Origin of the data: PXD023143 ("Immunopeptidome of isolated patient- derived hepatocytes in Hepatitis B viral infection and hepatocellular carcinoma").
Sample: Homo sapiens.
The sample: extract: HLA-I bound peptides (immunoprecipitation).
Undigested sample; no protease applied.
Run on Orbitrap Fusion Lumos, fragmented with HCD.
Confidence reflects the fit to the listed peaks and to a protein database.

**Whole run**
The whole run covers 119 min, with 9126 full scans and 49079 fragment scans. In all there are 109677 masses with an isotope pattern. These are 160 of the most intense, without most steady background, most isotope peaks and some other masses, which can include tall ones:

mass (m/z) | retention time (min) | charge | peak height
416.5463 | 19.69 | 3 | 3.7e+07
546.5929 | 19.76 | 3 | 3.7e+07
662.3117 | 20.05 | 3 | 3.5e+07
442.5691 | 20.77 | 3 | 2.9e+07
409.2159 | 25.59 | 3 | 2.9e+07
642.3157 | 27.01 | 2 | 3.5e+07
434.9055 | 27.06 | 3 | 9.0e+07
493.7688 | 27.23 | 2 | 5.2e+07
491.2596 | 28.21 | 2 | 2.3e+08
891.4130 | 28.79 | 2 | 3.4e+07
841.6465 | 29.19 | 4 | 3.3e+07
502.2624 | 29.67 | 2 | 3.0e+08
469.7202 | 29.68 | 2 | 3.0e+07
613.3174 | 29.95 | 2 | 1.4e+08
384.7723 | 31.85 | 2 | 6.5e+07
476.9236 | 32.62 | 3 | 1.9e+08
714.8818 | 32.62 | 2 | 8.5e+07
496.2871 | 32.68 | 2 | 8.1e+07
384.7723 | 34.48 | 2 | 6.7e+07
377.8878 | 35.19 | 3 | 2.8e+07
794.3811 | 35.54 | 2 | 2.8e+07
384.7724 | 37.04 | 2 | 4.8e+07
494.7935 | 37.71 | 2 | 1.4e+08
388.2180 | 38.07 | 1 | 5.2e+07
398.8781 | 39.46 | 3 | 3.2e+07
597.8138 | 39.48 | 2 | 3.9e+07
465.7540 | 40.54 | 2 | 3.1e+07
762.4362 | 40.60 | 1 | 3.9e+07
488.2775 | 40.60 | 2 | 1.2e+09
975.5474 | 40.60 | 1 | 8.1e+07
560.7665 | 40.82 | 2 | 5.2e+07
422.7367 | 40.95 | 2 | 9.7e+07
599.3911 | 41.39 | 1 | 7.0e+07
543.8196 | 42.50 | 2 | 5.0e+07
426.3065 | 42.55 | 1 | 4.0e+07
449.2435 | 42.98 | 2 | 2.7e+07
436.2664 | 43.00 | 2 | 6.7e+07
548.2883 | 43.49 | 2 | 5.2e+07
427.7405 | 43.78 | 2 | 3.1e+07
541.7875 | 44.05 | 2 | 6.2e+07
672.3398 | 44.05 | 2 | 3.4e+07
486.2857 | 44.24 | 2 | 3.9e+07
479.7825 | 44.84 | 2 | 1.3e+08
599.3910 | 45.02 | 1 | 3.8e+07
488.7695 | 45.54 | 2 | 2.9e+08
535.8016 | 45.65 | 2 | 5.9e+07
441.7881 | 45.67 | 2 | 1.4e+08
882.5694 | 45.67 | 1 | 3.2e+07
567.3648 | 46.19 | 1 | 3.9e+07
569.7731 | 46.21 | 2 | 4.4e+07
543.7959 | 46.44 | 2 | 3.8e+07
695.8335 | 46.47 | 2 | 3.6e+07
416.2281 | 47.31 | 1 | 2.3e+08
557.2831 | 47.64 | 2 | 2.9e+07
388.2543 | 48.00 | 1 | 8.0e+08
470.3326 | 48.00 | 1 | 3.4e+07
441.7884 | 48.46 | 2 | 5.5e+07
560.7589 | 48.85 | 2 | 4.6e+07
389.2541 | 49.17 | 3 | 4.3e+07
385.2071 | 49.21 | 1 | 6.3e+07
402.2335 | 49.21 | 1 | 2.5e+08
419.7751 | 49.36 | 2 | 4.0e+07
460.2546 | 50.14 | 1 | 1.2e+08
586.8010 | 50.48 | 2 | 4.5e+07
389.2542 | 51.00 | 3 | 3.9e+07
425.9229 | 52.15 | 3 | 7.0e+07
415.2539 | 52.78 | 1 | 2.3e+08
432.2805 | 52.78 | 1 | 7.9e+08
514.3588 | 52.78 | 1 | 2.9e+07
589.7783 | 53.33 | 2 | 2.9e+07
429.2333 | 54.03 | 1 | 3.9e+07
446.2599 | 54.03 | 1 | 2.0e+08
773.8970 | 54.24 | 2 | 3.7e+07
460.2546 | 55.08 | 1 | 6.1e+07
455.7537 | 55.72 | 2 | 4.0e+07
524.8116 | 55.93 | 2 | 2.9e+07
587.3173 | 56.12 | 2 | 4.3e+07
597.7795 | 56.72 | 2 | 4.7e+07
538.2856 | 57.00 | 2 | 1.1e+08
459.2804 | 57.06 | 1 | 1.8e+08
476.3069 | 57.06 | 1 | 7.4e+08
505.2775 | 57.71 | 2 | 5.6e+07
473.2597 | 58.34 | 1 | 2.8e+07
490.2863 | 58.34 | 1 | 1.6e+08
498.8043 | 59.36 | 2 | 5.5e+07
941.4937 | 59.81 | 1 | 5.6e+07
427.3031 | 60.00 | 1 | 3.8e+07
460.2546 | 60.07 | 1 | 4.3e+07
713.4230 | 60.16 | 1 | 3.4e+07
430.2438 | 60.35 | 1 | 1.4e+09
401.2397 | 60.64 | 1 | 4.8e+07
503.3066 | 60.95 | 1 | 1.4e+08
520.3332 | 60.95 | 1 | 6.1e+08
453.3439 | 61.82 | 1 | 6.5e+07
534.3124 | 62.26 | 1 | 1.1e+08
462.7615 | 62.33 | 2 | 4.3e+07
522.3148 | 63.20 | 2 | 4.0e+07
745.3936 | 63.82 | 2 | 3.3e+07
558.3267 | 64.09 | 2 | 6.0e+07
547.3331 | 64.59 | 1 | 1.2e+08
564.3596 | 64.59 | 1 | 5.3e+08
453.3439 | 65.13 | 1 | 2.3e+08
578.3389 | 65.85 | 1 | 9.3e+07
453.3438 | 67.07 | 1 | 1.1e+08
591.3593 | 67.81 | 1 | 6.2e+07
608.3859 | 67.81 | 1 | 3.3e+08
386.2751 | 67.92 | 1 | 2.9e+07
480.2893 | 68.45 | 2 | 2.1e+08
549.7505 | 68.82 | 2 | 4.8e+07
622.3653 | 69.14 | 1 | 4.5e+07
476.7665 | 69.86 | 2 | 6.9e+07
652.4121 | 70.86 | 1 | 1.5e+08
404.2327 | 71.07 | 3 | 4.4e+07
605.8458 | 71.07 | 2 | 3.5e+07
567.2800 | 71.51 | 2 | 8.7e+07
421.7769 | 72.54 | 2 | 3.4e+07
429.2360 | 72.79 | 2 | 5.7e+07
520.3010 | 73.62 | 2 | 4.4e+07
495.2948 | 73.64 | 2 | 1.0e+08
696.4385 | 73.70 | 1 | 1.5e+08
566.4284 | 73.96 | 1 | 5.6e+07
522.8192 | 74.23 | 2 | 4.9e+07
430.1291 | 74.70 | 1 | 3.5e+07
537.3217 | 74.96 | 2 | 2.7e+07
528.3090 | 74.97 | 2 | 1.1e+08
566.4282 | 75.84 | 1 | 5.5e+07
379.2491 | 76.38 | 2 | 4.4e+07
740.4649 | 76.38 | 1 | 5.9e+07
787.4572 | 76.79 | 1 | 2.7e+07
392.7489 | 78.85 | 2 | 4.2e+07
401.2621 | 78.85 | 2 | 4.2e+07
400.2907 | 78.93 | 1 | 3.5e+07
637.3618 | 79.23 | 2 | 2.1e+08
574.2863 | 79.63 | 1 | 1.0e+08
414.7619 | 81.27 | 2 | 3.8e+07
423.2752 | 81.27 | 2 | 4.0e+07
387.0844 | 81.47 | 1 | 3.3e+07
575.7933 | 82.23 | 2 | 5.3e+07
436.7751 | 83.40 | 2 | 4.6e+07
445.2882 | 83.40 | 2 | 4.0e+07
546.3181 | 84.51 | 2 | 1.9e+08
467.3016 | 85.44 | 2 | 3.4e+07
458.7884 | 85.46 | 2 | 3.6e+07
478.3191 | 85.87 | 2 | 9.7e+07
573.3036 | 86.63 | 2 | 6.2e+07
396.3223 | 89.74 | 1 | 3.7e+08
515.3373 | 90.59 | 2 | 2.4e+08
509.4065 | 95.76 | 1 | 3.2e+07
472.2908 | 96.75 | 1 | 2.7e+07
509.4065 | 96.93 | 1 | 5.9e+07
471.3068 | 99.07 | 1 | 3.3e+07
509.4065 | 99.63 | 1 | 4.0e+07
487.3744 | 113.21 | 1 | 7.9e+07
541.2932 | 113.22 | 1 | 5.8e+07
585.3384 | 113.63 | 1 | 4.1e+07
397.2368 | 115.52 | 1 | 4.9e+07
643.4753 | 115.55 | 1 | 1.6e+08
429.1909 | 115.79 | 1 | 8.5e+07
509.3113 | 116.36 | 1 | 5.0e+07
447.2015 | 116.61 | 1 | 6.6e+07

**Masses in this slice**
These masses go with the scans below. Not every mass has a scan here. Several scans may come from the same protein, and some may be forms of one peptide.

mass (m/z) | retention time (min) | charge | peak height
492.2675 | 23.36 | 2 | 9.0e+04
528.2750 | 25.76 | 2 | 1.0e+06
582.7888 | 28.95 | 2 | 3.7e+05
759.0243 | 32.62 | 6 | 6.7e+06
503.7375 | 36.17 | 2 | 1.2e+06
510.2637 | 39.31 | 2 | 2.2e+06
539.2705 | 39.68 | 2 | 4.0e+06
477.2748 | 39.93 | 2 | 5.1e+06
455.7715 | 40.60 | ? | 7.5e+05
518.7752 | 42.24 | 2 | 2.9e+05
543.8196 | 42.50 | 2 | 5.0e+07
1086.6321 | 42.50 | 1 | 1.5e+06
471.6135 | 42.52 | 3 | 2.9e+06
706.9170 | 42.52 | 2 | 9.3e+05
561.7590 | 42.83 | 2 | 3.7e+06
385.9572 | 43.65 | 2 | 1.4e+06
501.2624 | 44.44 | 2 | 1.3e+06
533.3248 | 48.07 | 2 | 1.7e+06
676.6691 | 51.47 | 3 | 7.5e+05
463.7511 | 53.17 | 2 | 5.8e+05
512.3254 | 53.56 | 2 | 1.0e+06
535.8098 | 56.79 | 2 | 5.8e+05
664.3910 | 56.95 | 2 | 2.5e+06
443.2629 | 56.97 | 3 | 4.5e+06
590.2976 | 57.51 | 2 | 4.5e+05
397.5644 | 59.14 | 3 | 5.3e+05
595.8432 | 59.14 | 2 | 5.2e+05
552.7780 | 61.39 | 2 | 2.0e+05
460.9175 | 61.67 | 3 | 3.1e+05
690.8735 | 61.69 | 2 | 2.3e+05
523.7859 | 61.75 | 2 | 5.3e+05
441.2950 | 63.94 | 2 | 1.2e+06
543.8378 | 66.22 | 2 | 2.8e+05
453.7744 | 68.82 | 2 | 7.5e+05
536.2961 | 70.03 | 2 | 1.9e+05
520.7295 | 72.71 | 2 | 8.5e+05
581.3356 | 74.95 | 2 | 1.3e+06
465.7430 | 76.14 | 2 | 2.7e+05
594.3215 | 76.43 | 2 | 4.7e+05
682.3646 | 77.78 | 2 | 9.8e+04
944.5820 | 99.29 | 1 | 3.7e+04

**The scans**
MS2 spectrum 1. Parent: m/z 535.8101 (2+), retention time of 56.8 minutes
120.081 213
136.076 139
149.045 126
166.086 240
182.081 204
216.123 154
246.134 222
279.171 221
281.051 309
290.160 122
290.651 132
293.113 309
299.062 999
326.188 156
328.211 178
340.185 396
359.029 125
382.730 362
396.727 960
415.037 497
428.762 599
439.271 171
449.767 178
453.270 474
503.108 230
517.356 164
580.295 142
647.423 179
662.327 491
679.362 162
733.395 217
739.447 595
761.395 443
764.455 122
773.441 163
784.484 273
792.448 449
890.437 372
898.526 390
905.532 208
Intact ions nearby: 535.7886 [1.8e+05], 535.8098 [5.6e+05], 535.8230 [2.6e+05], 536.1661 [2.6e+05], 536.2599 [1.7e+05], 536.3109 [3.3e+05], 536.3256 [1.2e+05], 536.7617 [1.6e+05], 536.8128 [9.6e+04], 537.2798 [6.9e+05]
Best match: ATNHRVLLF (0.99)
Source protein: SWI/SNF-related matrix-associated actin-dependent regulator of chromatin subfamily A member 2 (SMARCA2, P51531)
Assignments: immonium F (120.081); y1+ (166.086); y2+ (279.171); b5++ (290.651); b6++ (340.185); b7++ (396.727); y7++ (449.767); b8++ (453.270); b5+ (580.295); y5+ (647.423); b6+ (679.362); a7+ (764.455); y6+ (784.484); b7+ (792.448); y7+ (898.526); b8+ (905.532)

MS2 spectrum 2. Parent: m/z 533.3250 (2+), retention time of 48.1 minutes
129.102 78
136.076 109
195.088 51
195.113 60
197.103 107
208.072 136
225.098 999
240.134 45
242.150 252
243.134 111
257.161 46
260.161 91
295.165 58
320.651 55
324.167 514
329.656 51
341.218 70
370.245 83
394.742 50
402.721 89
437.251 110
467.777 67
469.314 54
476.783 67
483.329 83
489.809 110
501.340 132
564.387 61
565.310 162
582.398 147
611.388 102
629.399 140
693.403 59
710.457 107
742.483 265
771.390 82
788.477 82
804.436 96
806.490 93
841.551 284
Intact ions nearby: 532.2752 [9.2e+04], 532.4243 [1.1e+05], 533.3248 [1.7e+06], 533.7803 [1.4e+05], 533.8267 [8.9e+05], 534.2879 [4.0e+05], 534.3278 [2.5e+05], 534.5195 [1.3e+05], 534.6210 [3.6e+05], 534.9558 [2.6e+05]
Best match: SHVIQKLQL (0.99)
Source protein: L-serine dehydratase/L-threonine deaminase (SDS, P20132)
Assignments: a2+ (197.103); b2+ (225.098); y2-H2O+ (242.150); y2-NH3+ (243.134); int QK (257.161); y2+ (260.161); b3+ (324.167); int VIQ (341.218); int IQK (370.245); b7-H2O++ (394.742); b4+ (437.251); b8++ (467.777); int VIQK (469.314); y4-H2O+ (483.329); y8++ (489.809); y4+ (501.340); b5+ (565.310); y5+ (629.399); b6+ (693.403); y6+ (742.483); b7-H2O+ (788.477); b7+ (806.490); y7+ (841.551)

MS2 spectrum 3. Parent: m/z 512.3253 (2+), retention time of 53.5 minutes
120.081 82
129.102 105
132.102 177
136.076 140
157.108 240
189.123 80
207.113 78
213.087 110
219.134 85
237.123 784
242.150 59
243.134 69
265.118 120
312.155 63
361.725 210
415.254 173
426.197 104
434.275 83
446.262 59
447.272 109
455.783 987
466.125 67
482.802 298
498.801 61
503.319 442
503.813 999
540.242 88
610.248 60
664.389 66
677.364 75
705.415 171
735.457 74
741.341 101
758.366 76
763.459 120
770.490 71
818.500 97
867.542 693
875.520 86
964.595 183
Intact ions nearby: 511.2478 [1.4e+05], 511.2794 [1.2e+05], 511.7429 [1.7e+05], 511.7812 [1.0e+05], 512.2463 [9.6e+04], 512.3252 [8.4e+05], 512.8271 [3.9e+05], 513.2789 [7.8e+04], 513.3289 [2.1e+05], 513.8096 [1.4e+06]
Best match: RPAALGRLGL (0.99)
Source protein: Solute carrier family 67 member A1 (SLC67A1, Q96BI1)
Assignments: y1+ (132.102); y2+ (189.123); int ALG (242.150); b7++ (361.725); y9++ (434.275); prec-H2O++ (503.319); prec-NH3++ (503.813); b7-NH3+ (705.415); y8+ (770.490); b8-NH3+ (818.500); y9+ (867.542); b9-NH3+ (875.520)

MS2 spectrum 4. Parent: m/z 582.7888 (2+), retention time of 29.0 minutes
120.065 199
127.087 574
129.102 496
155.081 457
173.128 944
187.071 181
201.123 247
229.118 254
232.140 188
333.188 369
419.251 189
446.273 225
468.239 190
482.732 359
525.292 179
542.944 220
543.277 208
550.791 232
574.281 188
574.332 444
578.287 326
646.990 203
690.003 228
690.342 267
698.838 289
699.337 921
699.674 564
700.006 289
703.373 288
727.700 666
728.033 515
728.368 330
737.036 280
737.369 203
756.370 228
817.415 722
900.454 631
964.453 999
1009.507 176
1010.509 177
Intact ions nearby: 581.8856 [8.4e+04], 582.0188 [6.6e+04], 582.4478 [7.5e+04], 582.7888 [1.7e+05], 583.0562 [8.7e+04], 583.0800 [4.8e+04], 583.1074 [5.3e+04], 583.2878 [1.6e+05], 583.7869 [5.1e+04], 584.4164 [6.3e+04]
Best match: TVM(+15.99)NEQITGR (0.99)
Source protein: Dedicator of cytokinesis protein 10 (DOCK10, Q96BY6)
Assignments: a2+ (173.128); b2+ (201.123); y2+ (232.140); y3+ (333.188); y4+ (446.273); y8++ (482.732); prec-CH4SO++ (550.791); y5+ (574.332); y6+ (703.373); y7+ (817.415); y8-CH4SO+ (900.454); y8+ (964.453)

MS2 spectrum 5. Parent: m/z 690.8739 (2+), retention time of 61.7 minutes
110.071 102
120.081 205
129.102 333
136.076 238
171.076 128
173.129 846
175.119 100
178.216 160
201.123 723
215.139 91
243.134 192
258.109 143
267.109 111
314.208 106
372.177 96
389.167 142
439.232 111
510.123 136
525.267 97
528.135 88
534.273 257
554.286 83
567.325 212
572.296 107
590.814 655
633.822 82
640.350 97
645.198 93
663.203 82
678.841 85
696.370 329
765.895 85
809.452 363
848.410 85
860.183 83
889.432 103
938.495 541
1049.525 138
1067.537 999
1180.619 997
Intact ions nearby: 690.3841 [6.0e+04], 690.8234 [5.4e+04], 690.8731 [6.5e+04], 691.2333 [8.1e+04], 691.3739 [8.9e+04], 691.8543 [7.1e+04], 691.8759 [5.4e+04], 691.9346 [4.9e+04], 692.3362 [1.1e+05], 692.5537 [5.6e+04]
Best match: TVIEELEKTYR (0.99)
Source protein: Dedicator of cytokinesis protein 10 (DOCK10, Q96BY6)
Assignments: immonium Y (136.076); a2+ (173.129); y1+ (175.119); b2+ (201.123); int IE-CO (215.139); int IE (243.134); b3+ (314.208); int IEE (372.177); y3+ (439.232); y8-H2O++ (525.267); y8++ (534.273); b5-H2O+ (554.286); y4+ (567.325); b5+ (572.296); y9++ (590.814); y10++ (640.350); y5+ (696.370); y6+ (809.452); y7+ (938.495); y8-H2O+ (1049.525); y8+ (1067.537); y9+ (1180.619)

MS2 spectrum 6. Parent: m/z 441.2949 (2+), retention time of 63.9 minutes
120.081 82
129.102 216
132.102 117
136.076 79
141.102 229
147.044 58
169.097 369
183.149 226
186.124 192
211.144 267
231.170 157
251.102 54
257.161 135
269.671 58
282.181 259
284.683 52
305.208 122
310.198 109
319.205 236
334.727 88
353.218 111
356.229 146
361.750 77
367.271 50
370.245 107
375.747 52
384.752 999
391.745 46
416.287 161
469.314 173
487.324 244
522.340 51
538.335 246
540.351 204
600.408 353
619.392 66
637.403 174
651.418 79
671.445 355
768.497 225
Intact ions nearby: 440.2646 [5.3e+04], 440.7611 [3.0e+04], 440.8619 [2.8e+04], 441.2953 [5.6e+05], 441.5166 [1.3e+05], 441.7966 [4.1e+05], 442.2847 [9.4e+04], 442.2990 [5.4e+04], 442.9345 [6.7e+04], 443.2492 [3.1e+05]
Best match: IPALAGKVL (0.99)
Source protein: Cytochrome P450 2D6 (CYP2D6, P10635) (or a close relative)
Assignments: y1+ (132.102); int PA-CO (141.102); int PA (169.097); a2+ (183.149); int GK (186.124); b2+ (211.144); y2+ (231.170); int AGK (257.161); b3+ (282.181); int PALA (353.218); int AGKV (356.229); int LAGK (370.245); b8++ (375.747); y8++ (384.752); y4+ (416.287); y5+ (487.324); int PALAGK (538.335); y6+ (600.408); b7+ (651.418); y7+ (671.445); y8+ (768.497)

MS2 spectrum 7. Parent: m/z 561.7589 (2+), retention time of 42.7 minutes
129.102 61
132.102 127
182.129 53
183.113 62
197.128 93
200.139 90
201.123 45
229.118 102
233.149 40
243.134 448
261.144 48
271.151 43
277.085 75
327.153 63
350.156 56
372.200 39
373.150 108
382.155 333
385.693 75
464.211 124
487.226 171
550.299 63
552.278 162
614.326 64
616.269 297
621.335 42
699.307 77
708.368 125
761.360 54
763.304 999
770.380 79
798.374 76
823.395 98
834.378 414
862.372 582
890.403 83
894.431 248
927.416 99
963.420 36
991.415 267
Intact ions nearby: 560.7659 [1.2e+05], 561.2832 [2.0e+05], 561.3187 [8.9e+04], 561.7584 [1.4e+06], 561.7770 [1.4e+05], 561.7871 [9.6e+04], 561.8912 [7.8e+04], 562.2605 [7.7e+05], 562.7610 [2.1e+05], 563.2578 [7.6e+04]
Best match: RNTDEM(+15.99)VEL (0.99)
Source protein: Heterogeneous nuclear ribonucleoprotein K (HNRNPK, P61978)
Assignments: y1+ (132.102); int VE-CO (201.123); int VE (229.118); y2-H2O+ (243.134); y2+ (261.144); b2+ (271.151); int EM(+15.99) (277.085); b3+ (372.200); b6-H2O++ (373.150); b6++ (382.155); b4+ (487.226); b5+ (616.269); b6-CH4SO+ (699.307); b6+ (763.304); b7-CH4SO+ (798.374); a7+ (834.378); b7+ (862.372); b8-CH4SO+ (927.416); a8+ (963.420); b8+ (991.415)

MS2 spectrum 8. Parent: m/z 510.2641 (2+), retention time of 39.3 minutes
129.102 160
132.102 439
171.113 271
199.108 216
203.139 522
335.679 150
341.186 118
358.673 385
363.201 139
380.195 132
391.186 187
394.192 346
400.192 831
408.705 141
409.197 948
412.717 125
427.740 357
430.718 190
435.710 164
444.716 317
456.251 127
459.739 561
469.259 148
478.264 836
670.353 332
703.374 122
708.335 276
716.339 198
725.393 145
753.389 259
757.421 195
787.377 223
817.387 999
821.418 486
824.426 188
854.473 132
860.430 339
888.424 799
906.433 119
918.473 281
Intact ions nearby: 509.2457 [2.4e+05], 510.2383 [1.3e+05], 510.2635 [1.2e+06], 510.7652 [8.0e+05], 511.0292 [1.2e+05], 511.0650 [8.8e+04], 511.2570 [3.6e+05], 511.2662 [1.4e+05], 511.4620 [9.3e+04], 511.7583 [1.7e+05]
Best match: TPIRDSM(+15.99)AL (0.99)
Source protein: L-serine dehydratase/L-threonine deaminase (SDS, P20132)
Assignments: y1+ (132.102); a2+ (171.113); b2+ (199.108); y2+ (203.139); b6++ (335.679); b7-H2O++ (400.192); b7++ (409.197); y8-CH4SO++ (427.740); b8-H2O++ (435.710); b8++ (444.716); y8++ (459.739); prec-CH4SO++ (478.264); b6+ (670.353); y6+ (708.335); int PIRDSM(+15.99) (716.339); b7-CH4SO+ (753.389); y7-CH4SO+ (757.421); b7+ (817.387); y7+ (821.418); b8-CH4SO+ (824.426); y8-CH4SO+ (854.473); a8+ (860.430); b8+ (888.424); y8+ (918.473)

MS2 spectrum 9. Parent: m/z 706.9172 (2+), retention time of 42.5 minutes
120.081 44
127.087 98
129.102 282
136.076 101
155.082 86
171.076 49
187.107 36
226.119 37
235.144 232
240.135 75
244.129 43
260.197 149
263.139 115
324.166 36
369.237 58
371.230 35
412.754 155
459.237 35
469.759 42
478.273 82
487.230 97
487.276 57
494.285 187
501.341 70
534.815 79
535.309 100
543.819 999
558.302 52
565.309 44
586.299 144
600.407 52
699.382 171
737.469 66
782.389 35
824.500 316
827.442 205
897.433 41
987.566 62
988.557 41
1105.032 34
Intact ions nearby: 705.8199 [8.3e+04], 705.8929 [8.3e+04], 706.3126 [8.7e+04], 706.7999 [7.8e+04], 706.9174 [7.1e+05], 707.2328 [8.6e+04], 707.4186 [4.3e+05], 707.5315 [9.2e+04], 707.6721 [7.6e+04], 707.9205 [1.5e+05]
Best match: ALAAVYSHVIQKL (0.99)
Source protein: L-serine dehydratase/L-threonine deaminase (SDS, P20132)
Assignments: immonium Y (136.076); int VY-CO (235.144); y2+ (260.197); int VY (263.139); int SHV (324.166); y6++ (369.237); y3-NH3+ (371.230); y7++ (412.754); int VYSH (487.230); y8++ (494.285); y4+ (501.341); y9-H2O++ (534.815); y9-NH3++ (535.309); y9++ (543.819); y5+ (600.407); y6+ (737.469); y7+ (824.500); y8+ (987.566)

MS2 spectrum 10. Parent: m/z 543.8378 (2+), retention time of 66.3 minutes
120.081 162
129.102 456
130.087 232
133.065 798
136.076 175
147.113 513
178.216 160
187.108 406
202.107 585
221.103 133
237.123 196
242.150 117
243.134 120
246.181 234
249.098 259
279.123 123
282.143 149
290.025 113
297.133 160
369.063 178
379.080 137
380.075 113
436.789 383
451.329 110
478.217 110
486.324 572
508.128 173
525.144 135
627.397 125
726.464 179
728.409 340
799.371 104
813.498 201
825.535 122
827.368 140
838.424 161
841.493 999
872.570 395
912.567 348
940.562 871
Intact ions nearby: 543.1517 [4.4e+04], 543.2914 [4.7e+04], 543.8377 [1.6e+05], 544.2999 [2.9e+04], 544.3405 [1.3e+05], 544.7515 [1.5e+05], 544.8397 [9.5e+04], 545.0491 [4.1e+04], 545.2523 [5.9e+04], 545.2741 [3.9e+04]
Best match: DVPRIFLVK (0.99)
Source protein: Solute carrier family 67 member A1 (SLC67A1, Q96BI1)
Assignments: immonium F (120.081); y1-H2O+ (129.102); y1-NH3+ (130.087); y1+ (147.113); a2+ (187.108); y2+ (246.181); y7++ (436.789); y8++ (486.324); int PRIFL (627.397); int PRIFLV (726.464); b6+ (728.409); a7+ (813.498); b7+ (841.493); y7+ (872.570); a8+ (912.567); b8+ (940.562)

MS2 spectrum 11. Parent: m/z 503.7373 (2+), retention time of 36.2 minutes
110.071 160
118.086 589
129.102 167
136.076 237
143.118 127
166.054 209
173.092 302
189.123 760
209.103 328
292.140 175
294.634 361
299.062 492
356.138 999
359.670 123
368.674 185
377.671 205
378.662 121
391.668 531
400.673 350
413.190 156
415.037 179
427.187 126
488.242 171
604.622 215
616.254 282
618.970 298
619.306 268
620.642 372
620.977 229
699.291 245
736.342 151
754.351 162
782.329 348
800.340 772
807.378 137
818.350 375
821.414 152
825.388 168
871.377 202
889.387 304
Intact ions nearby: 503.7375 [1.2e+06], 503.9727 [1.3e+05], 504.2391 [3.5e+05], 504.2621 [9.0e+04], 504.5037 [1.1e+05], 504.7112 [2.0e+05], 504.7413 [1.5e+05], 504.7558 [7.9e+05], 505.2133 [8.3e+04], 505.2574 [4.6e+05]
Best match: AHM(+15.99)PYTTAV (0.99)
Source protein: Cytochrome P450 2D6 (CYP2D6, P10635)
Assignments: immonium H (110.071); y1+ (118.086); immonium Y (136.076); int TA (173.092); y2+ (189.123); b2+ (209.103); b3-CH4SO+ (292.140); b3+ (356.138); b7-H2O++ (400.673); b5+ (616.254); b6-H2O+ (699.291); b7-CH4SO+ (754.351); b7-H2O+ (800.340); b7+ (818.350); b8-CH4SO+ (825.388); b8-H2O+ (871.377); b8+ (889.387)

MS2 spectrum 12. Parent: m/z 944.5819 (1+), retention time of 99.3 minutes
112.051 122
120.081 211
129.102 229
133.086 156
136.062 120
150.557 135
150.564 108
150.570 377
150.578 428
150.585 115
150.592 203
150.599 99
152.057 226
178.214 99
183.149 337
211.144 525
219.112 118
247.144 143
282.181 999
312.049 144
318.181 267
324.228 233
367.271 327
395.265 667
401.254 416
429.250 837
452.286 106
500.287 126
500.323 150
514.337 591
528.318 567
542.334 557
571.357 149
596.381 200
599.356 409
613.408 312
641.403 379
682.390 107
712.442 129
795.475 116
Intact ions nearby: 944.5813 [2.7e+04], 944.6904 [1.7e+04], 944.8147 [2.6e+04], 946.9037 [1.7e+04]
Best match: LPLAFVATL (0.90)
Source protein: Delta(14)-sterol reductase TM7SF2 (TM7SF2, O76062)
Assignments: immonium F (120.081); a2+ (183.149); b2+ (211.144); int PLA (282.181); int AFV (318.181); b3+ (324.228); a4+ (367.271); b4+ (395.265); int PLAF (429.250); a5+ (514.337); int PLAFV (528.318); b5+ (542.334); int PLAFVA (599.356); a6+ (613.408); b6+ (641.403); b7+ (712.442); b8-H2O+ (795.475)

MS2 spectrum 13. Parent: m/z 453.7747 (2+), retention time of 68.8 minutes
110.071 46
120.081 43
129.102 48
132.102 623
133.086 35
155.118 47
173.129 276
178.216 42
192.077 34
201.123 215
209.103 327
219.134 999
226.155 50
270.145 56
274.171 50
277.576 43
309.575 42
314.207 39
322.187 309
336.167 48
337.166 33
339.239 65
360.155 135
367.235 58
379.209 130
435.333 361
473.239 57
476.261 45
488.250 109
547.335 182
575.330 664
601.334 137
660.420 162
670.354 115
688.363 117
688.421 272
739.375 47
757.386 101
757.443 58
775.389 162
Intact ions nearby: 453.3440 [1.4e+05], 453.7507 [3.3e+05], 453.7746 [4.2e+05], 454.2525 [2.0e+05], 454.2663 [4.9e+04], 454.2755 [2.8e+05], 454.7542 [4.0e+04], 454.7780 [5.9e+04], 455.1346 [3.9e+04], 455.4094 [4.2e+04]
Best match: AHIGPVLSL (0.99)
Source protein: Striatin-3 (STRN3, Q13033)
Assignments: immonium H (110.071); y1+ (132.102); y2-H2O+ (201.123); b2+ (209.103); y2+ (219.134); y3-H2O+ (314.207); b3+ (322.187); int IGPV (367.235); b4+ (379.209); b5+ (476.261); a6+ (547.335); b6+ (575.330); a7+ (660.420); b7+ (688.421); b8-H2O+ (757.443)

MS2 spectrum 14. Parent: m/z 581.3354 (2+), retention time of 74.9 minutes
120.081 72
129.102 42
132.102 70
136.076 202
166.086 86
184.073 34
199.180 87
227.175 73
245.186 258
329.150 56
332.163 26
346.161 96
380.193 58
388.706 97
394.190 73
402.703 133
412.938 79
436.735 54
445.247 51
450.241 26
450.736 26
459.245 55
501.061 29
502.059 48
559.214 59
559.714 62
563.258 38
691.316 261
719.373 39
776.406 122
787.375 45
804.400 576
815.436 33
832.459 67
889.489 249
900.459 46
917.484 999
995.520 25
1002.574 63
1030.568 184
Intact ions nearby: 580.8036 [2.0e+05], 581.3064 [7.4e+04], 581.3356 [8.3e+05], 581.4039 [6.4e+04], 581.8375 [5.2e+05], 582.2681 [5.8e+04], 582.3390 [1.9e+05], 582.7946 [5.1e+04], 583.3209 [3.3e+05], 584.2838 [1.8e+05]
Best match: YRDQQLLLL (0.99)
Source protein: Acyl-CoA:lysophosphatidylglycerol acyltransferase 1 (LPGAT1, Q92604)
Assignments: y1+ (132.102); immonium Y (136.076); y2-H2O+ (227.175); y2+ (245.186); b5++ (346.161); b6-NH3++ (394.190); b6++ (402.703); b7-H2O++ (450.241); b7-NH3++ (450.736); b7++ (459.245); b4+ (563.258); b5+ (691.316); a6+ (776.406); b6-NH3+ (787.375); b6+ (804.400); a7+ (889.489); b7-NH3+ (900.459); b7+ (917.484); a8+ (1002.574); b8+ (1030.568)

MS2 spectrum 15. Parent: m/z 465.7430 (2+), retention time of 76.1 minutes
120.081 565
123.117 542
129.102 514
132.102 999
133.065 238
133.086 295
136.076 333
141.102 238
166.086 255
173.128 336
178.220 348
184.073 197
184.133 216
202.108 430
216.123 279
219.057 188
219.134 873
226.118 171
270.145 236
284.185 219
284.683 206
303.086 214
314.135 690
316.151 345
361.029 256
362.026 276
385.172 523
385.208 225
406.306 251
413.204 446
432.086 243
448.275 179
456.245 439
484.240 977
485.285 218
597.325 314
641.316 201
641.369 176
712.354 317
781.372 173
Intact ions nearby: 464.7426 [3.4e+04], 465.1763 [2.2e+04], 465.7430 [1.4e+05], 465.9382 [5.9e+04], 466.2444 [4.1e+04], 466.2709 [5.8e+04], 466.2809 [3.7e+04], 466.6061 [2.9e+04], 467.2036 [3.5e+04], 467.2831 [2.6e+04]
Best match: APTDVLDSL (0.90) or KPEELDSL (0.10)
More than one peptide fits the precursor and some of the fragments.
Source protein: Fermitin family homolog 3 (FERMT3, Q86UX7)
Assignments, assuming the first: y1+ (132.102); a2+ (141.102); y2+ (219.134); b3+ (270.145); int PTD (314.135); y3-H2O+ (316.151); b4+ (385.172); int PTDV (413.204); a5+ (456.245); b5+ (484.240); b6+ (597.325); int PTDVLD (641.316); b7+ (712.354); b8-H2O+ (781.372)

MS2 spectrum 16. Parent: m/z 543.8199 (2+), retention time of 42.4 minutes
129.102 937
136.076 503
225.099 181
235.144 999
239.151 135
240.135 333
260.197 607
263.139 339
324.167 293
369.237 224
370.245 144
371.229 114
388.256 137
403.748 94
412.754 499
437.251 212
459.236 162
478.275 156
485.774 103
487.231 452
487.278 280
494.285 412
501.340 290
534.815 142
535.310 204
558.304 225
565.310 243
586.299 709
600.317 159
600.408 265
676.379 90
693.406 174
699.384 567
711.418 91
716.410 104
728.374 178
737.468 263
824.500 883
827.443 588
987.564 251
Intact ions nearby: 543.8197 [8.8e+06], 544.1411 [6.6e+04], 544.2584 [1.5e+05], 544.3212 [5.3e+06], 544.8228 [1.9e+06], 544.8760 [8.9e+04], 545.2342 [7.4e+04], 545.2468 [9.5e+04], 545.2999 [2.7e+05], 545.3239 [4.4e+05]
Against scan 9, the neutral mass is about 326.19 Da lighter. The peaks in common include that scan's y4+, y5+, y6+, y6++, y7+, y7++, y8+ and y8++.
Best match: VYSHVIQKL (0.99)
Source protein: L-serine dehydratase/L-threonine deaminase (SDS, P20132)
Assignments: immonium Y (136.076); int SH (225.099); a2+ (235.144); y2+ (260.197); b2+ (263.139); int SHV (324.167); y6++ (369.237); y3-H2O+ (370.245); y3-NH3+ (371.229); y3+ (388.256); y7-H2O++ (403.748); y7++ (412.754); int SHVI (437.251); a4+ (459.236); b8++ (478.275); y8-NH3++ (485.774); b4+ (487.231); y8++ (494.285); y4+ (501.340); prec-H2O++ (534.815); prec-NH3++ (535.310); a5+ (558.304); b5+ (586.299); y5+ (600.408); b6+ (699.384); y6+ (737.468); y7+ (824.500); b7+ (827.443); y8+ (987.564)

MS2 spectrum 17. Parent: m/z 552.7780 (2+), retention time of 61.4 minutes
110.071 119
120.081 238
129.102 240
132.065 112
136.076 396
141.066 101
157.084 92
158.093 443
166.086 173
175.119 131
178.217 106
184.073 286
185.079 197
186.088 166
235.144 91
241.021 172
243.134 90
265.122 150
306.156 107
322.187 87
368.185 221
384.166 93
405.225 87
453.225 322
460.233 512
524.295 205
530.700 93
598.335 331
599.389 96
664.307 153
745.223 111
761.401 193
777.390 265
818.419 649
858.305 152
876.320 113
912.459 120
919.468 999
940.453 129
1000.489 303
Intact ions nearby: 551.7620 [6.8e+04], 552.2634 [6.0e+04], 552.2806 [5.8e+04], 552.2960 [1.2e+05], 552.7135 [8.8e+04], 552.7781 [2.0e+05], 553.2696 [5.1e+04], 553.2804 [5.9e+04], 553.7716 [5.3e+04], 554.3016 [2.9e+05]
Best match: NATGYYIFR (0.99)
Source protein: Delta(14)-sterol reductase TM7SF2 (TM7SF2, O76062)
Assignments: immonium F (120.081); immonium Y (136.076); a2+ (158.093); y1+ (175.119); b2+ (186.088); y2+ (322.187); y7++ (460.233); y4+ (598.335); y5+ (761.401); y6+ (818.419); y7+ (919.468)

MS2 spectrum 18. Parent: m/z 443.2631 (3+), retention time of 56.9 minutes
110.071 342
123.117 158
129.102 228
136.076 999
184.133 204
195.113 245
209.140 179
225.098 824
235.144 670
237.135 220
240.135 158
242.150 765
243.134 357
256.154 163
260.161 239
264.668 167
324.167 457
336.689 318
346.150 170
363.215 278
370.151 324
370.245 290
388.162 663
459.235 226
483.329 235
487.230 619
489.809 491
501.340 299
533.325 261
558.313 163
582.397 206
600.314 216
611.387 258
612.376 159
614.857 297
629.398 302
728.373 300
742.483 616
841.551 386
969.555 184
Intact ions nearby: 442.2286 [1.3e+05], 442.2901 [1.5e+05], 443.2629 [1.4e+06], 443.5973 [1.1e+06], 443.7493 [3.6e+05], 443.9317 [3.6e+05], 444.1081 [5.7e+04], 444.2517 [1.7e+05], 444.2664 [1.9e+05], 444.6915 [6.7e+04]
Against scan 16, the neutral mass is about 241.14 Da heavier. Recurring here: that scan's b4+. Shifted by that mass, divided by the ion's charge: that scan's y2+ to 501.340 (y4+ here), y3+ to 629.398 (y5+ here), y4+ to 742.483 (y6+ here), y5+ to 841.551 (y7+ here), y6++ to 489.809 (y8++ here).
Best match: VYSHVIQKLQL (0.99)
Source protein: L-serine dehydratase/L-threonine deaminase (SDS, P20132)
Assignments: immonium H (110.071); immonium Y (136.076); int HV-CO (209.140); int SH (225.098); a2+ (235.144); int HV (237.135); y2-H2O+ (242.150); y2-NH3+ (243.134); y2+ (260.161); int SHV (324.167); int YSH-H2O (370.151); int IQK (370.245); int YSH (388.162); a4+ (459.235); y4-H2O+ (483.329); b4+ (487.230); y8++ (489.809); y4+ (501.340); y9++ (533.325); y5-NH3+ (612.376); y10++ (614.857); y5+ (629.398); y6+ (742.483); y7+ (841.551)

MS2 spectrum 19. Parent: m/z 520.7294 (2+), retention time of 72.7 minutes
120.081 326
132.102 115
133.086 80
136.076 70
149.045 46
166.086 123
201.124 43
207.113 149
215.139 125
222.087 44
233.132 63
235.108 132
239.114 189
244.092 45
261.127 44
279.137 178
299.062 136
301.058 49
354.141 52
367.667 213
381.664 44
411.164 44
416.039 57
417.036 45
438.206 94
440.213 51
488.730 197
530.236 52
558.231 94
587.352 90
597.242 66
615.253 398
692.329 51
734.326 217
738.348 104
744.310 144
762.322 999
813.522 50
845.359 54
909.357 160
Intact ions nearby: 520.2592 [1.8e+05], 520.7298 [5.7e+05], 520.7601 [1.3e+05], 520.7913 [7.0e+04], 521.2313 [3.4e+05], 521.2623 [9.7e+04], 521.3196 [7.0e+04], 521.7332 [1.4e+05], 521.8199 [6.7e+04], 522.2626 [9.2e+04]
Best match: THDGFGFM(+15.99)L (0.99)
Source protein: Delta(14)-sterol reductase TM7SF2 (TM7SF2, O76062)
Assignments: immonium F (120.081); y1+ (132.102); y2-CH4SO+ (215.139); b2+ (239.114); y2-H2O+ (261.127); y2+ (279.137); b3+ (354.141); b7++ (381.664); b4+ (411.164); prec-CH4SO++ (488.730); a5+ (530.236); b5+ (558.231); b6-H2O+ (597.242); b6+ (615.253); a7+ (734.326); y7-CH4SO+ (738.348); b7-H2O+ (744.310); b7+ (762.322); b8-CH4SO+ (845.359); b8+ (909.357)

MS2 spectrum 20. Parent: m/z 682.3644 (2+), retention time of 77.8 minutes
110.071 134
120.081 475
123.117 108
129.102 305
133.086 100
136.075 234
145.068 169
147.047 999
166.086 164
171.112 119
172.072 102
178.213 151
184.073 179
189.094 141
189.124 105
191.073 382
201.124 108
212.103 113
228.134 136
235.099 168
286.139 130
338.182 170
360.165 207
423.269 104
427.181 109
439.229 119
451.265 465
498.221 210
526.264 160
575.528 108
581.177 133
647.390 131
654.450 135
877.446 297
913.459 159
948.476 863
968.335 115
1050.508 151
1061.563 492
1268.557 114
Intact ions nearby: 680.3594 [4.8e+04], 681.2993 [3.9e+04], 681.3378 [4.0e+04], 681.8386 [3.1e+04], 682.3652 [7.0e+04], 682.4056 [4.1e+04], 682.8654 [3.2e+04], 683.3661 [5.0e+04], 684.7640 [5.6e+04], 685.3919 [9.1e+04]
Best match: HSLLPVDDAINGL (0.99)
Source protein: Isovaleryl-CoA dehydrogenase, mitochondrial (IVD, P26440)
Assignments: immonium H (110.071); y2-H2O+ (171.112); y2+ (189.124); y3-NH3+ (286.139); b3+ (338.182); a4+ (423.269); int PVDD (427.181); b8++ (439.229); b4+ (451.265); int PVDDA (498.221); b6+ (647.390); b8+ (877.446); y9+ (913.459); b9+ (948.476); b10+ (1061.563)

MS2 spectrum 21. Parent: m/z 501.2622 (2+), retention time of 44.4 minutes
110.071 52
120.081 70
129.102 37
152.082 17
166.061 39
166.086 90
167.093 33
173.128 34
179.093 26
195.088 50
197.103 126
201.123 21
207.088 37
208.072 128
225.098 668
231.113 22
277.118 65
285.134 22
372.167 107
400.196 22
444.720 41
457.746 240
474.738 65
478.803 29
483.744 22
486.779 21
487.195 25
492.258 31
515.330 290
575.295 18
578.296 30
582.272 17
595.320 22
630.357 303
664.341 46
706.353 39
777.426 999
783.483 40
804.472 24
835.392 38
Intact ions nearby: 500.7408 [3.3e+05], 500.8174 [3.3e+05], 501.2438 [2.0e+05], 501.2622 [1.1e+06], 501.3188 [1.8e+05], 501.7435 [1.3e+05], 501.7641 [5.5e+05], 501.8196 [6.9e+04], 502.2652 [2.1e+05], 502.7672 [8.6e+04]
Best match: SHFDGVRAL (0.99)
Source protein: Striatin-3 (STRN3, Q13033)
Assignments: immonium H (110.071); immonium F (120.081); a2+ (197.103); b2-H2O+ (207.088); b2+ (225.098); int HF (285.134); b3+ (372.167); b7++ (400.196); y8++ (457.746); b4+ (487.195); prec-H2O++ (492.258); y5+ (515.330); y6+ (630.357); y7+ (777.426)

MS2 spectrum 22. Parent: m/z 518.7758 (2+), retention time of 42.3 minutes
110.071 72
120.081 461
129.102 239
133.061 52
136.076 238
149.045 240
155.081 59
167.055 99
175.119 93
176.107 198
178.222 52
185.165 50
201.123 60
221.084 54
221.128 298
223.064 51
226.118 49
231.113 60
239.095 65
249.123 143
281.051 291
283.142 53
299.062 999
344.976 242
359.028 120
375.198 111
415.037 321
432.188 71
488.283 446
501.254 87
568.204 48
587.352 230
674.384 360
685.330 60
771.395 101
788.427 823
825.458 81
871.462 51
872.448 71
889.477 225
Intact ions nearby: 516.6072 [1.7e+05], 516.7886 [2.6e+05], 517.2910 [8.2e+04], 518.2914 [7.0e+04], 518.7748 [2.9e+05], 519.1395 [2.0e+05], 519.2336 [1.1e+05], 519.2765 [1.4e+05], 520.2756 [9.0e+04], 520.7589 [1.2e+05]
Best match: FTNSVIAER (0.99)
Source protein: Cytochrome P450 4V2 (CYP4V2, Q6ZWL3)
Assignments: immonium F (120.081); y1+ (175.119); a2+ (221.128); b2-H2O+ (231.113); b2+ (249.123); y3+ (375.198); b4-H2O+ (432.188); y4+ (488.283); y5+ (587.352); y6+ (674.384); y7-NH3+ (771.395); y7+ (788.427); y8-H2O+ (871.462); y8-NH3+ (872.448); y8+ (889.477)

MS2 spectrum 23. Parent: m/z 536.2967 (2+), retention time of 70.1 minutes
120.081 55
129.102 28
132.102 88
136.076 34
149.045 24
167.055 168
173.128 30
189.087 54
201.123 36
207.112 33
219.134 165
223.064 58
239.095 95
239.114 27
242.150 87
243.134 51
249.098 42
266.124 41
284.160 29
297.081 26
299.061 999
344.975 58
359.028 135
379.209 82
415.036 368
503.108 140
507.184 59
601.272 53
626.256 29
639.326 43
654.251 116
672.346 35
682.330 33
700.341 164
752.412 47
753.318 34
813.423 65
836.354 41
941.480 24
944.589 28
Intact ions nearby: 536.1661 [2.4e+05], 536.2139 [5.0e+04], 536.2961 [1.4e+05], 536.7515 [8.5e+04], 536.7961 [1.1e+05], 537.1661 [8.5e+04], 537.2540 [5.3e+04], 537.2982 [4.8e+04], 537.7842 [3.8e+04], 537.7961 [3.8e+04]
Best match: QHLPYLTSL (0.99)
Source protein: Proton-coupled folate transporter (SLC46A1, Q96NT5)
Assignments: y1+ (132.102); immonium Y (136.076); y2-H2O+ (201.123); y2+ (219.134); b2-NH3+ (249.098); b2+ (266.124); b3+ (379.209); b5+ (639.326); b6+ (752.412)

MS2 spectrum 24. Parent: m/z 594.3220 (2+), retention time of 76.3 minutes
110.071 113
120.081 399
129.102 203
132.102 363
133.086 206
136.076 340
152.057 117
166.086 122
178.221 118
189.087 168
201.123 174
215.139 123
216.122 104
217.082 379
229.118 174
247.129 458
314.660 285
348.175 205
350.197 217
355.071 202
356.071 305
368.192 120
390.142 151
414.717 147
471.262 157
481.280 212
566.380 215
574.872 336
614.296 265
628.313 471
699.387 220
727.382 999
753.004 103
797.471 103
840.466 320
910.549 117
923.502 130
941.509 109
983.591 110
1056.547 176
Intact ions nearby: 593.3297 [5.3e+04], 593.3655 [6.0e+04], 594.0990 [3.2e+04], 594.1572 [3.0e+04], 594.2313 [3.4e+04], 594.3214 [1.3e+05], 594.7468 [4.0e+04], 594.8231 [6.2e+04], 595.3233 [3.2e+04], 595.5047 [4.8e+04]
Best match: LPAAQM(+15.99)VITDL (0.99)
Source protein: Solute carrier family 67 member A1 (SLC67A1, Q96BI1)
Assignments: y1+ (132.102); y2-H2O+ (229.118); y2+ (247.129); y3+ (348.175); int PAAQ (368.192); b5+ (481.280); int PAAQM(+15.99)V (614.296); b6+ (628.313); a7+ (699.387); b7+ (727.382); b8+ (840.466); b9-H2O+ (923.502); b9+ (941.509); b10+ (1056.547)

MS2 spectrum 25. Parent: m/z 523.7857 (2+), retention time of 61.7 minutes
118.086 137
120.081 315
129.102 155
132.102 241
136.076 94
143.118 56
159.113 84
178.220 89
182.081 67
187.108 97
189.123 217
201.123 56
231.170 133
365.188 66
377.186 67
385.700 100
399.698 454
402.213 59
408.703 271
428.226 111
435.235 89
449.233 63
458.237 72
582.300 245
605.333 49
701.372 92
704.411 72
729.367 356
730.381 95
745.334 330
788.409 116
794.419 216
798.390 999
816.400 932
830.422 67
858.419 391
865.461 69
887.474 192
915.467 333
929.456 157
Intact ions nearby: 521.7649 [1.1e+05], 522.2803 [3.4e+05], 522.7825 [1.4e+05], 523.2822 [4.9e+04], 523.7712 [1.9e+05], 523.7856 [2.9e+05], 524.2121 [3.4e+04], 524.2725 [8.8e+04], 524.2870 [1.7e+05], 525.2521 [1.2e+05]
Best match: RPSSPGFSVL (0.99)
Source protein: IgG receptor FcRn large subunit p51 (FCGRT, P55899)
Assignments: immonium F (120.081); y1+ (132.102); int SV-CO (159.113); int SV (187.108); y2+ (231.170); b7++ (365.188); b8-H2O++ (399.698); b8++ (408.703); b4+ (428.226); b9-H2O++ (449.233); b9++ (458.237); b6+ (582.300); a7+ (701.372); b7+ (729.367); a8+ (788.409); b8-H2O+ (798.390); b8+ (816.400); a9+ (887.474); b9+ (915.467)

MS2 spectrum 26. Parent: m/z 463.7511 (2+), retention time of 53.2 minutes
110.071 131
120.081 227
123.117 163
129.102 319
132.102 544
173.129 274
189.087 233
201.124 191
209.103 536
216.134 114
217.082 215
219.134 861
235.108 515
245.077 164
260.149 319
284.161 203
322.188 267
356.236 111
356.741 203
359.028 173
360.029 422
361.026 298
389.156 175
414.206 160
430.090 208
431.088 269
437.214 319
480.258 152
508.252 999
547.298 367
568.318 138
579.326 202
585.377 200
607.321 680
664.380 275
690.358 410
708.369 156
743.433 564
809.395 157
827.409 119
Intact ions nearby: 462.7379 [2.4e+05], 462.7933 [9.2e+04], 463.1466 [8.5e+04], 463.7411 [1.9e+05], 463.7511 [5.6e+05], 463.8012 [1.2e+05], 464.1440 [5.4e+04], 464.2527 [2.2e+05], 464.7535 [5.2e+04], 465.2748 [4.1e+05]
Best match: AHLDAVTSL (0.99)
Source protein: Striatin-3 (STRN3, Q13033)
Assignments: immonium H (110.071); y1+ (132.102); int TS (189.087); y2-H2O+ (201.124); b2+ (209.103); y2+ (219.134); b3+ (322.188); b4+ (437.214); a5+ (480.258); b5+ (508.252); a6+ (579.326); b6+ (607.321); b7-H2O+ (690.358); b7+ (708.369)

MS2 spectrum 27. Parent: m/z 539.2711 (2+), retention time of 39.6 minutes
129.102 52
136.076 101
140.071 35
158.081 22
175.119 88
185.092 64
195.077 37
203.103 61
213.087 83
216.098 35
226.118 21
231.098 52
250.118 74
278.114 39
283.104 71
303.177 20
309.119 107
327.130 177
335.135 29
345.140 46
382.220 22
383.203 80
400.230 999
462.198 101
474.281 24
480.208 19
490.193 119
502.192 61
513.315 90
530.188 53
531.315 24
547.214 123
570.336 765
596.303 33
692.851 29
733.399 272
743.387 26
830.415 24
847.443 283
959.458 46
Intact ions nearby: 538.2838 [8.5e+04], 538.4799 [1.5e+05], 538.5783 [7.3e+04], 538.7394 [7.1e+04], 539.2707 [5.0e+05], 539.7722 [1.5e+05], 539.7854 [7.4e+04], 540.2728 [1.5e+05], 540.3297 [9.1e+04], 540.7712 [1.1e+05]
Best match: ETNYGIPQR (0.99)
Source protein: Small ribosomal subunit protein RACK1 (RACK1, P63244)
Assignments: immonium Y (136.076); y1+ (175.119); a2+ (203.103); b2-H2O+ (213.087); int TN (216.098); int PQ (226.118); b2+ (231.098); int NY-CO (250.118); int NY (278.114); y2+ (303.177); b3-H2O+ (327.130); int NYG (335.135); b3+ (345.140); y3-H2O+ (382.220); y3-NH3+ (383.203); y3+ (400.230); b4-H2O+ (490.193); y4+ (513.315); b5-H2O+ (547.214); y5+ (570.336); y6+ (733.399); y7-NH3+ (830.415); y7+ (847.443)

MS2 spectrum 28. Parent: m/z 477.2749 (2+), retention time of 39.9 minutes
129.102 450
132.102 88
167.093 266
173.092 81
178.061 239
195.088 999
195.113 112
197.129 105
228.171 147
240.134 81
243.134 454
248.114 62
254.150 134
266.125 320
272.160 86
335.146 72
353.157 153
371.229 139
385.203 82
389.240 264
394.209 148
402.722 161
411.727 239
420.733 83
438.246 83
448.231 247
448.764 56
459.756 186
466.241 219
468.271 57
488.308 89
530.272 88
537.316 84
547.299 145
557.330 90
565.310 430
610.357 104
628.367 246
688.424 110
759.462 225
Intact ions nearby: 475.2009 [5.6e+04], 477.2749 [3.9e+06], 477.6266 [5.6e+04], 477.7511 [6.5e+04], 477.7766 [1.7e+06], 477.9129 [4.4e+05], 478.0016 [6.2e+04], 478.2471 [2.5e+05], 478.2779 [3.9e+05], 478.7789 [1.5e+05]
Best match: GHASIVKEL (0.99)
Source protein: L-serine dehydratase/L-threonine deaminase (SDS, P20132)
Assignments: y1+ (132.102); a2+ (167.093); b2+ (195.088); int VK (228.171); y2-H2O+ (243.134); b3-H2O+ (248.114); int ASI-H2O (254.150); b3+ (266.125); int ASI (272.160); b4-H2O+ (335.146); b4+ (353.157); y3-H2O+ (371.229); y3+ (389.240); b8-H2O++ (402.722); b8++ (411.727); a5+ (438.246); b5-H2O+ (448.231); y8++ (448.764); b5+ (466.241); prec-H2O++ (468.271); y4+ (488.308); a6+ (537.316); b6-H2O+ (547.299); b6+ (565.310); y6+ (688.424); y7+ (759.462)

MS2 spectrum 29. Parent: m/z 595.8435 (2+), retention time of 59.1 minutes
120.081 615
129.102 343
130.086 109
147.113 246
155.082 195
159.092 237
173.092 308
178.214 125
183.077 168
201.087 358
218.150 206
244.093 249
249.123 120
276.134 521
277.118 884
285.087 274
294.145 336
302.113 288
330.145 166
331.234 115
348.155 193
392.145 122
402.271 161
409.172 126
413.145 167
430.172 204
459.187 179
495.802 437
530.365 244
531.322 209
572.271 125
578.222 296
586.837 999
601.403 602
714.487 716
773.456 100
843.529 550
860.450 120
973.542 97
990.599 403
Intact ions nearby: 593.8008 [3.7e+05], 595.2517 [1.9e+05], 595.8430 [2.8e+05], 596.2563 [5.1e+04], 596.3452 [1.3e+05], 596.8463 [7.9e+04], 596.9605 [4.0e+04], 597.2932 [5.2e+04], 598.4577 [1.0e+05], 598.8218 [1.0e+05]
Best match: EAFELAKALAK (0.99)
Source protein: L-serine dehydratase/L-threonine deaminase (SDS, P20132)
Assignments: immonium F (120.081); y1-H2O+ (129.102); y1-NH3+ (130.086); y1+ (147.113); a2+ (173.092); b2-H2O+ (183.077); b2+ (201.087); y2+ (218.150); int FE-CO (249.123); int FE (277.118); b3-H2O+ (330.145); y3+ (331.234); b3+ (348.155); y4+ (402.271); b4-H2O+ (459.187); y9++ (495.802); y5+ (530.365); y10++ (531.322); b5-H2O+ (572.271); prec-H2O++ (586.837); y6+ (601.403); y7+ (714.487); y8+ (843.529); b8+ (860.450); b9+ (973.542); y9+ (990.599)

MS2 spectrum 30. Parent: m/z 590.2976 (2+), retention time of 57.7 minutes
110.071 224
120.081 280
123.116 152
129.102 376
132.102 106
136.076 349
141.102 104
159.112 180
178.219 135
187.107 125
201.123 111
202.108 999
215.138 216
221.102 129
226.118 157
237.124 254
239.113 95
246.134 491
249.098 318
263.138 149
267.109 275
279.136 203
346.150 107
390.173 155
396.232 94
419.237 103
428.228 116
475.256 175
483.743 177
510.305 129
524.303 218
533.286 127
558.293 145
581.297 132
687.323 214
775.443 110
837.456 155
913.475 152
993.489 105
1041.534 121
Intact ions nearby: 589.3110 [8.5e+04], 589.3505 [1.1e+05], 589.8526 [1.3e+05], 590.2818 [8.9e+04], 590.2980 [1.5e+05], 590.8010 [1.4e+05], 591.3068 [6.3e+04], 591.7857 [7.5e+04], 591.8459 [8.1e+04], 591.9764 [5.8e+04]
Best match: EHFKYPVM(+15.99)I (0.99)
Source protein: Mitochondrial enolase superfamily member 1 (ENOSF1, Q7L5Y1)
Assignments: immonium H (110.071); immonium F (120.081); y1+ (132.102); immonium Y (136.076); y2-CH4SO+ (215.138); a2+ (239.113); b2-H2O+ (249.098); b2+ (267.109); y2+ (279.136); y4+ (475.256); prec-CH4SO++ (558.293); prec-H2O++ (581.297); b5-H2O+ (687.323); y7+ (913.475)

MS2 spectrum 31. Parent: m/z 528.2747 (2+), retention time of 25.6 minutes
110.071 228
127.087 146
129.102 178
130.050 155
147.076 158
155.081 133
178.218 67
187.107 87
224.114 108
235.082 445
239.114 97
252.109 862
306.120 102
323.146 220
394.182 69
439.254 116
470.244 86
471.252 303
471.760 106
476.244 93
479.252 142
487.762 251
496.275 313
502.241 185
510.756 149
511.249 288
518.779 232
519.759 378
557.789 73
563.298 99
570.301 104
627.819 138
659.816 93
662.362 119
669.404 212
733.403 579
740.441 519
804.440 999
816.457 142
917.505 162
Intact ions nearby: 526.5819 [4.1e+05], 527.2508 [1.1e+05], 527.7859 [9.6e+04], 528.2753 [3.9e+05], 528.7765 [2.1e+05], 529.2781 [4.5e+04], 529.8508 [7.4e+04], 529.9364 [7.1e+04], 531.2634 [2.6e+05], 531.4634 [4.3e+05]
Best match: NHAAVRQM(+15.99)L (0.99)
Source protein: Dedicator of cytokinesis protein 10 (DOCK10, Q96BY6)
Assignments: immonium H (110.071); a2+ (224.114); b2-NH3+ (235.082); b2+ (252.109); b3-NH3+ (306.120); b3+ (323.146); b4+ (394.182); y8-CH4SO++ (439.254); y8++ (471.252); prec-CH4SO++ (496.275); prec-NH3++ (519.759); y4+ (563.298); y5+ (662.362); y6-CH4SO+ (669.404); y6+ (733.403); y7-CH4SO+ (740.441); y7+ (804.440)

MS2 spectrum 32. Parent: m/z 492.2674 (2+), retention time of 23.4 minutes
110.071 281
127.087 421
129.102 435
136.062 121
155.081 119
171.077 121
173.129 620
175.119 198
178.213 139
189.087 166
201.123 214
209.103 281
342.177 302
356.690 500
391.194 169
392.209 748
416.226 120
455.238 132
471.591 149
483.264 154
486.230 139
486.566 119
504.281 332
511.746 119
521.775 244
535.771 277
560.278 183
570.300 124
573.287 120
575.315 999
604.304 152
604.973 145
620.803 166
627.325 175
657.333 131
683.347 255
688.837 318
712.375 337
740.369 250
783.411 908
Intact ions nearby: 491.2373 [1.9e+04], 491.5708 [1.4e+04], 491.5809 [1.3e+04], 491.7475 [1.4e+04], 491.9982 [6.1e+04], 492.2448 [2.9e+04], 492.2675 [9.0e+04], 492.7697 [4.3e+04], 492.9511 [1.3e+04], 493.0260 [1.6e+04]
Best match: TVAHAISER (0.99)
Source protein: SWI/SNF-related matrix-associated actin-dependent regulator of chromatin subfamily A member 2 (SMARCA2, P51531)
Assignments: immonium H (110.071); a2+ (173.129); y1+ (175.119); b2+ (201.123); int AH (209.103); y6++ (356.690); y3+ (391.194); y7++ (392.209); prec-H2O++ (483.264); y4+ (504.281); y5+ (575.315); y6+ (712.375); y7+ (783.411)

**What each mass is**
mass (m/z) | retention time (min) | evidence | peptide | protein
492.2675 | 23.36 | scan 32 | TVAHAISER | SMARCA2
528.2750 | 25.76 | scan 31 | NHAAVRQM(+15.99)L | DOCK10
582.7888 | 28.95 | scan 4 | TVM(+15.99)NEQITGR | DOCK10
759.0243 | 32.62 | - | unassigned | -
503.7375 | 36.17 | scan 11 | AHM(+15.99)PYTTAV | CYP2D6
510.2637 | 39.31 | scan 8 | TPIRDSM(+15.99)AL | SDS
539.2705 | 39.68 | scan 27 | ETNYGIPQR | RACK1
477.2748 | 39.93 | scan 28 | GHASIVKEL | SDS
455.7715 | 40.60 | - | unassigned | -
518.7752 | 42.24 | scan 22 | FTNSVIAER | CYP4V2
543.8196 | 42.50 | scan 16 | VYSHVIQKL | SDS
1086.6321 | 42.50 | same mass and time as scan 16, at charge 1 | VYSHVIQKL | SDS
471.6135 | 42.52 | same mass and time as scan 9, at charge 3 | ALAAVYSHVIQKL | SDS
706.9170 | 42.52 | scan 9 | ALAAVYSHVIQKL | SDS
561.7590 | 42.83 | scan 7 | RNTDEM(+15.99)VEL | HNRNPK
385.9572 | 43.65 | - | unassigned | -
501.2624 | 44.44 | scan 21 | SHFDGVRAL | STRN3
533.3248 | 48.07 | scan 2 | SHVIQKLQL | SDS
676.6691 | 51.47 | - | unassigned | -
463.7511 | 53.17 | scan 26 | AHLDAVTSL | STRN3
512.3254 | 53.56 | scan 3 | RPAALGRLGL | SLC67A1
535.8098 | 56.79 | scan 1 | ATNHRVLLF | SMARCA2
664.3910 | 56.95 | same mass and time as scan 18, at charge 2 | VYSHVIQKLQL | SDS
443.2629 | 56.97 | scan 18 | VYSHVIQKLQL | SDS
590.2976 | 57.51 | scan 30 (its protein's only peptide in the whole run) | EHFKYPVM(+15.99)I | ENOSF1 (rests on one peptide)
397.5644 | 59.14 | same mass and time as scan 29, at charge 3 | EAFELAKALAK | SDS
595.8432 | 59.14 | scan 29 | EAFELAKALAK | SDS
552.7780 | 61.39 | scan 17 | NATGYYIFR | TM7SF2
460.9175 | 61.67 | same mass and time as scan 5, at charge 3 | TVIEELEKTYR | DOCK10
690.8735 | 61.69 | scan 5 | TVIEELEKTYR | DOCK10
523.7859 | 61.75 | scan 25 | RPSSPGFSVL | FCGRT
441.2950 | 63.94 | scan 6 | IPALAGKVL | CYP2D6 (or a close relative)
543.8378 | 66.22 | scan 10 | DVPRIFLVK | SLC67A1
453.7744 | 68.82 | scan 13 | AHIGPVLSL | STRN3
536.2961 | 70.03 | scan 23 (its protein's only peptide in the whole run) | QHLPYLTSL | SLC46A1 (rests on one peptide)
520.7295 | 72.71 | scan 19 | THDGFGFM(+15.99)L | TM7SF2
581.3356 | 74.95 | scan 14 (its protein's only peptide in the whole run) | YRDQQLLLL | LPGAT1 (rests on one peptide)
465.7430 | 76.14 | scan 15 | APTDVLDSL | FERMT3
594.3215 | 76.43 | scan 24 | LPAAQM(+15.99)VITDL | SLC67A1
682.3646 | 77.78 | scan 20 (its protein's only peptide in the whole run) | HSLLPVDDAINGL | IVD (rests on one peptide)
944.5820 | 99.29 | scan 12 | LPLAFVATL | TM7SF2

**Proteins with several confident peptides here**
- Scans 1 and 32: 2 peptides of SWI/SNF-related matrix-associated actin-dependent regulator of chromatin subfamily A member 2 (SMARCA2, P51531). These scans cover residues 703-711 and 1064-1072 of its 1590 residues.
- Scans 2, 8, 9, 16, 18, 28 and 29: 7 peptides of L-serine dehydratase/L-threonine deaminase (SDS, P20132). These scans cover residues 11-19, 115-125, 144-152 and 273-287 of its 328 residues.
- Scans 3, 10 and 24: 3 peptides of Solute carrier family 67 member A1 (SLC67A1, Q96BI1). These scans cover residues 133-143, 149-158 and 239-247 of its 424 residues.
- Scans 4, 5 and 31: 3 peptides of Dedicator of cytokinesis protein 10 (DOCK10, Q96BY6). These scans cover residues 55-65, 447-455 and 2143-2152 of its 2186 residues.
- Scans 6 and 11: 2 peptides of Cytochrome P450 2D6 (CYP2D6, P10635). These scans cover residues 233-241 and 351-359 of its 497 residues. 1 of the peptides could also come from a close relative.
- Scans 12, 17 and 19: 3 peptides of Delta(14)-sterol reductase TM7SF2 (TM7SF2, O76062). These scans cover residues 131-139, 251-259 and 297-305 of its 418 residues.
- Scans 13, 21 and 26: 3 peptides of Striatin-3 (STRN3, Q13033). These scans cover residues 478-486, 531-539 and 721-729 of its 797 residues.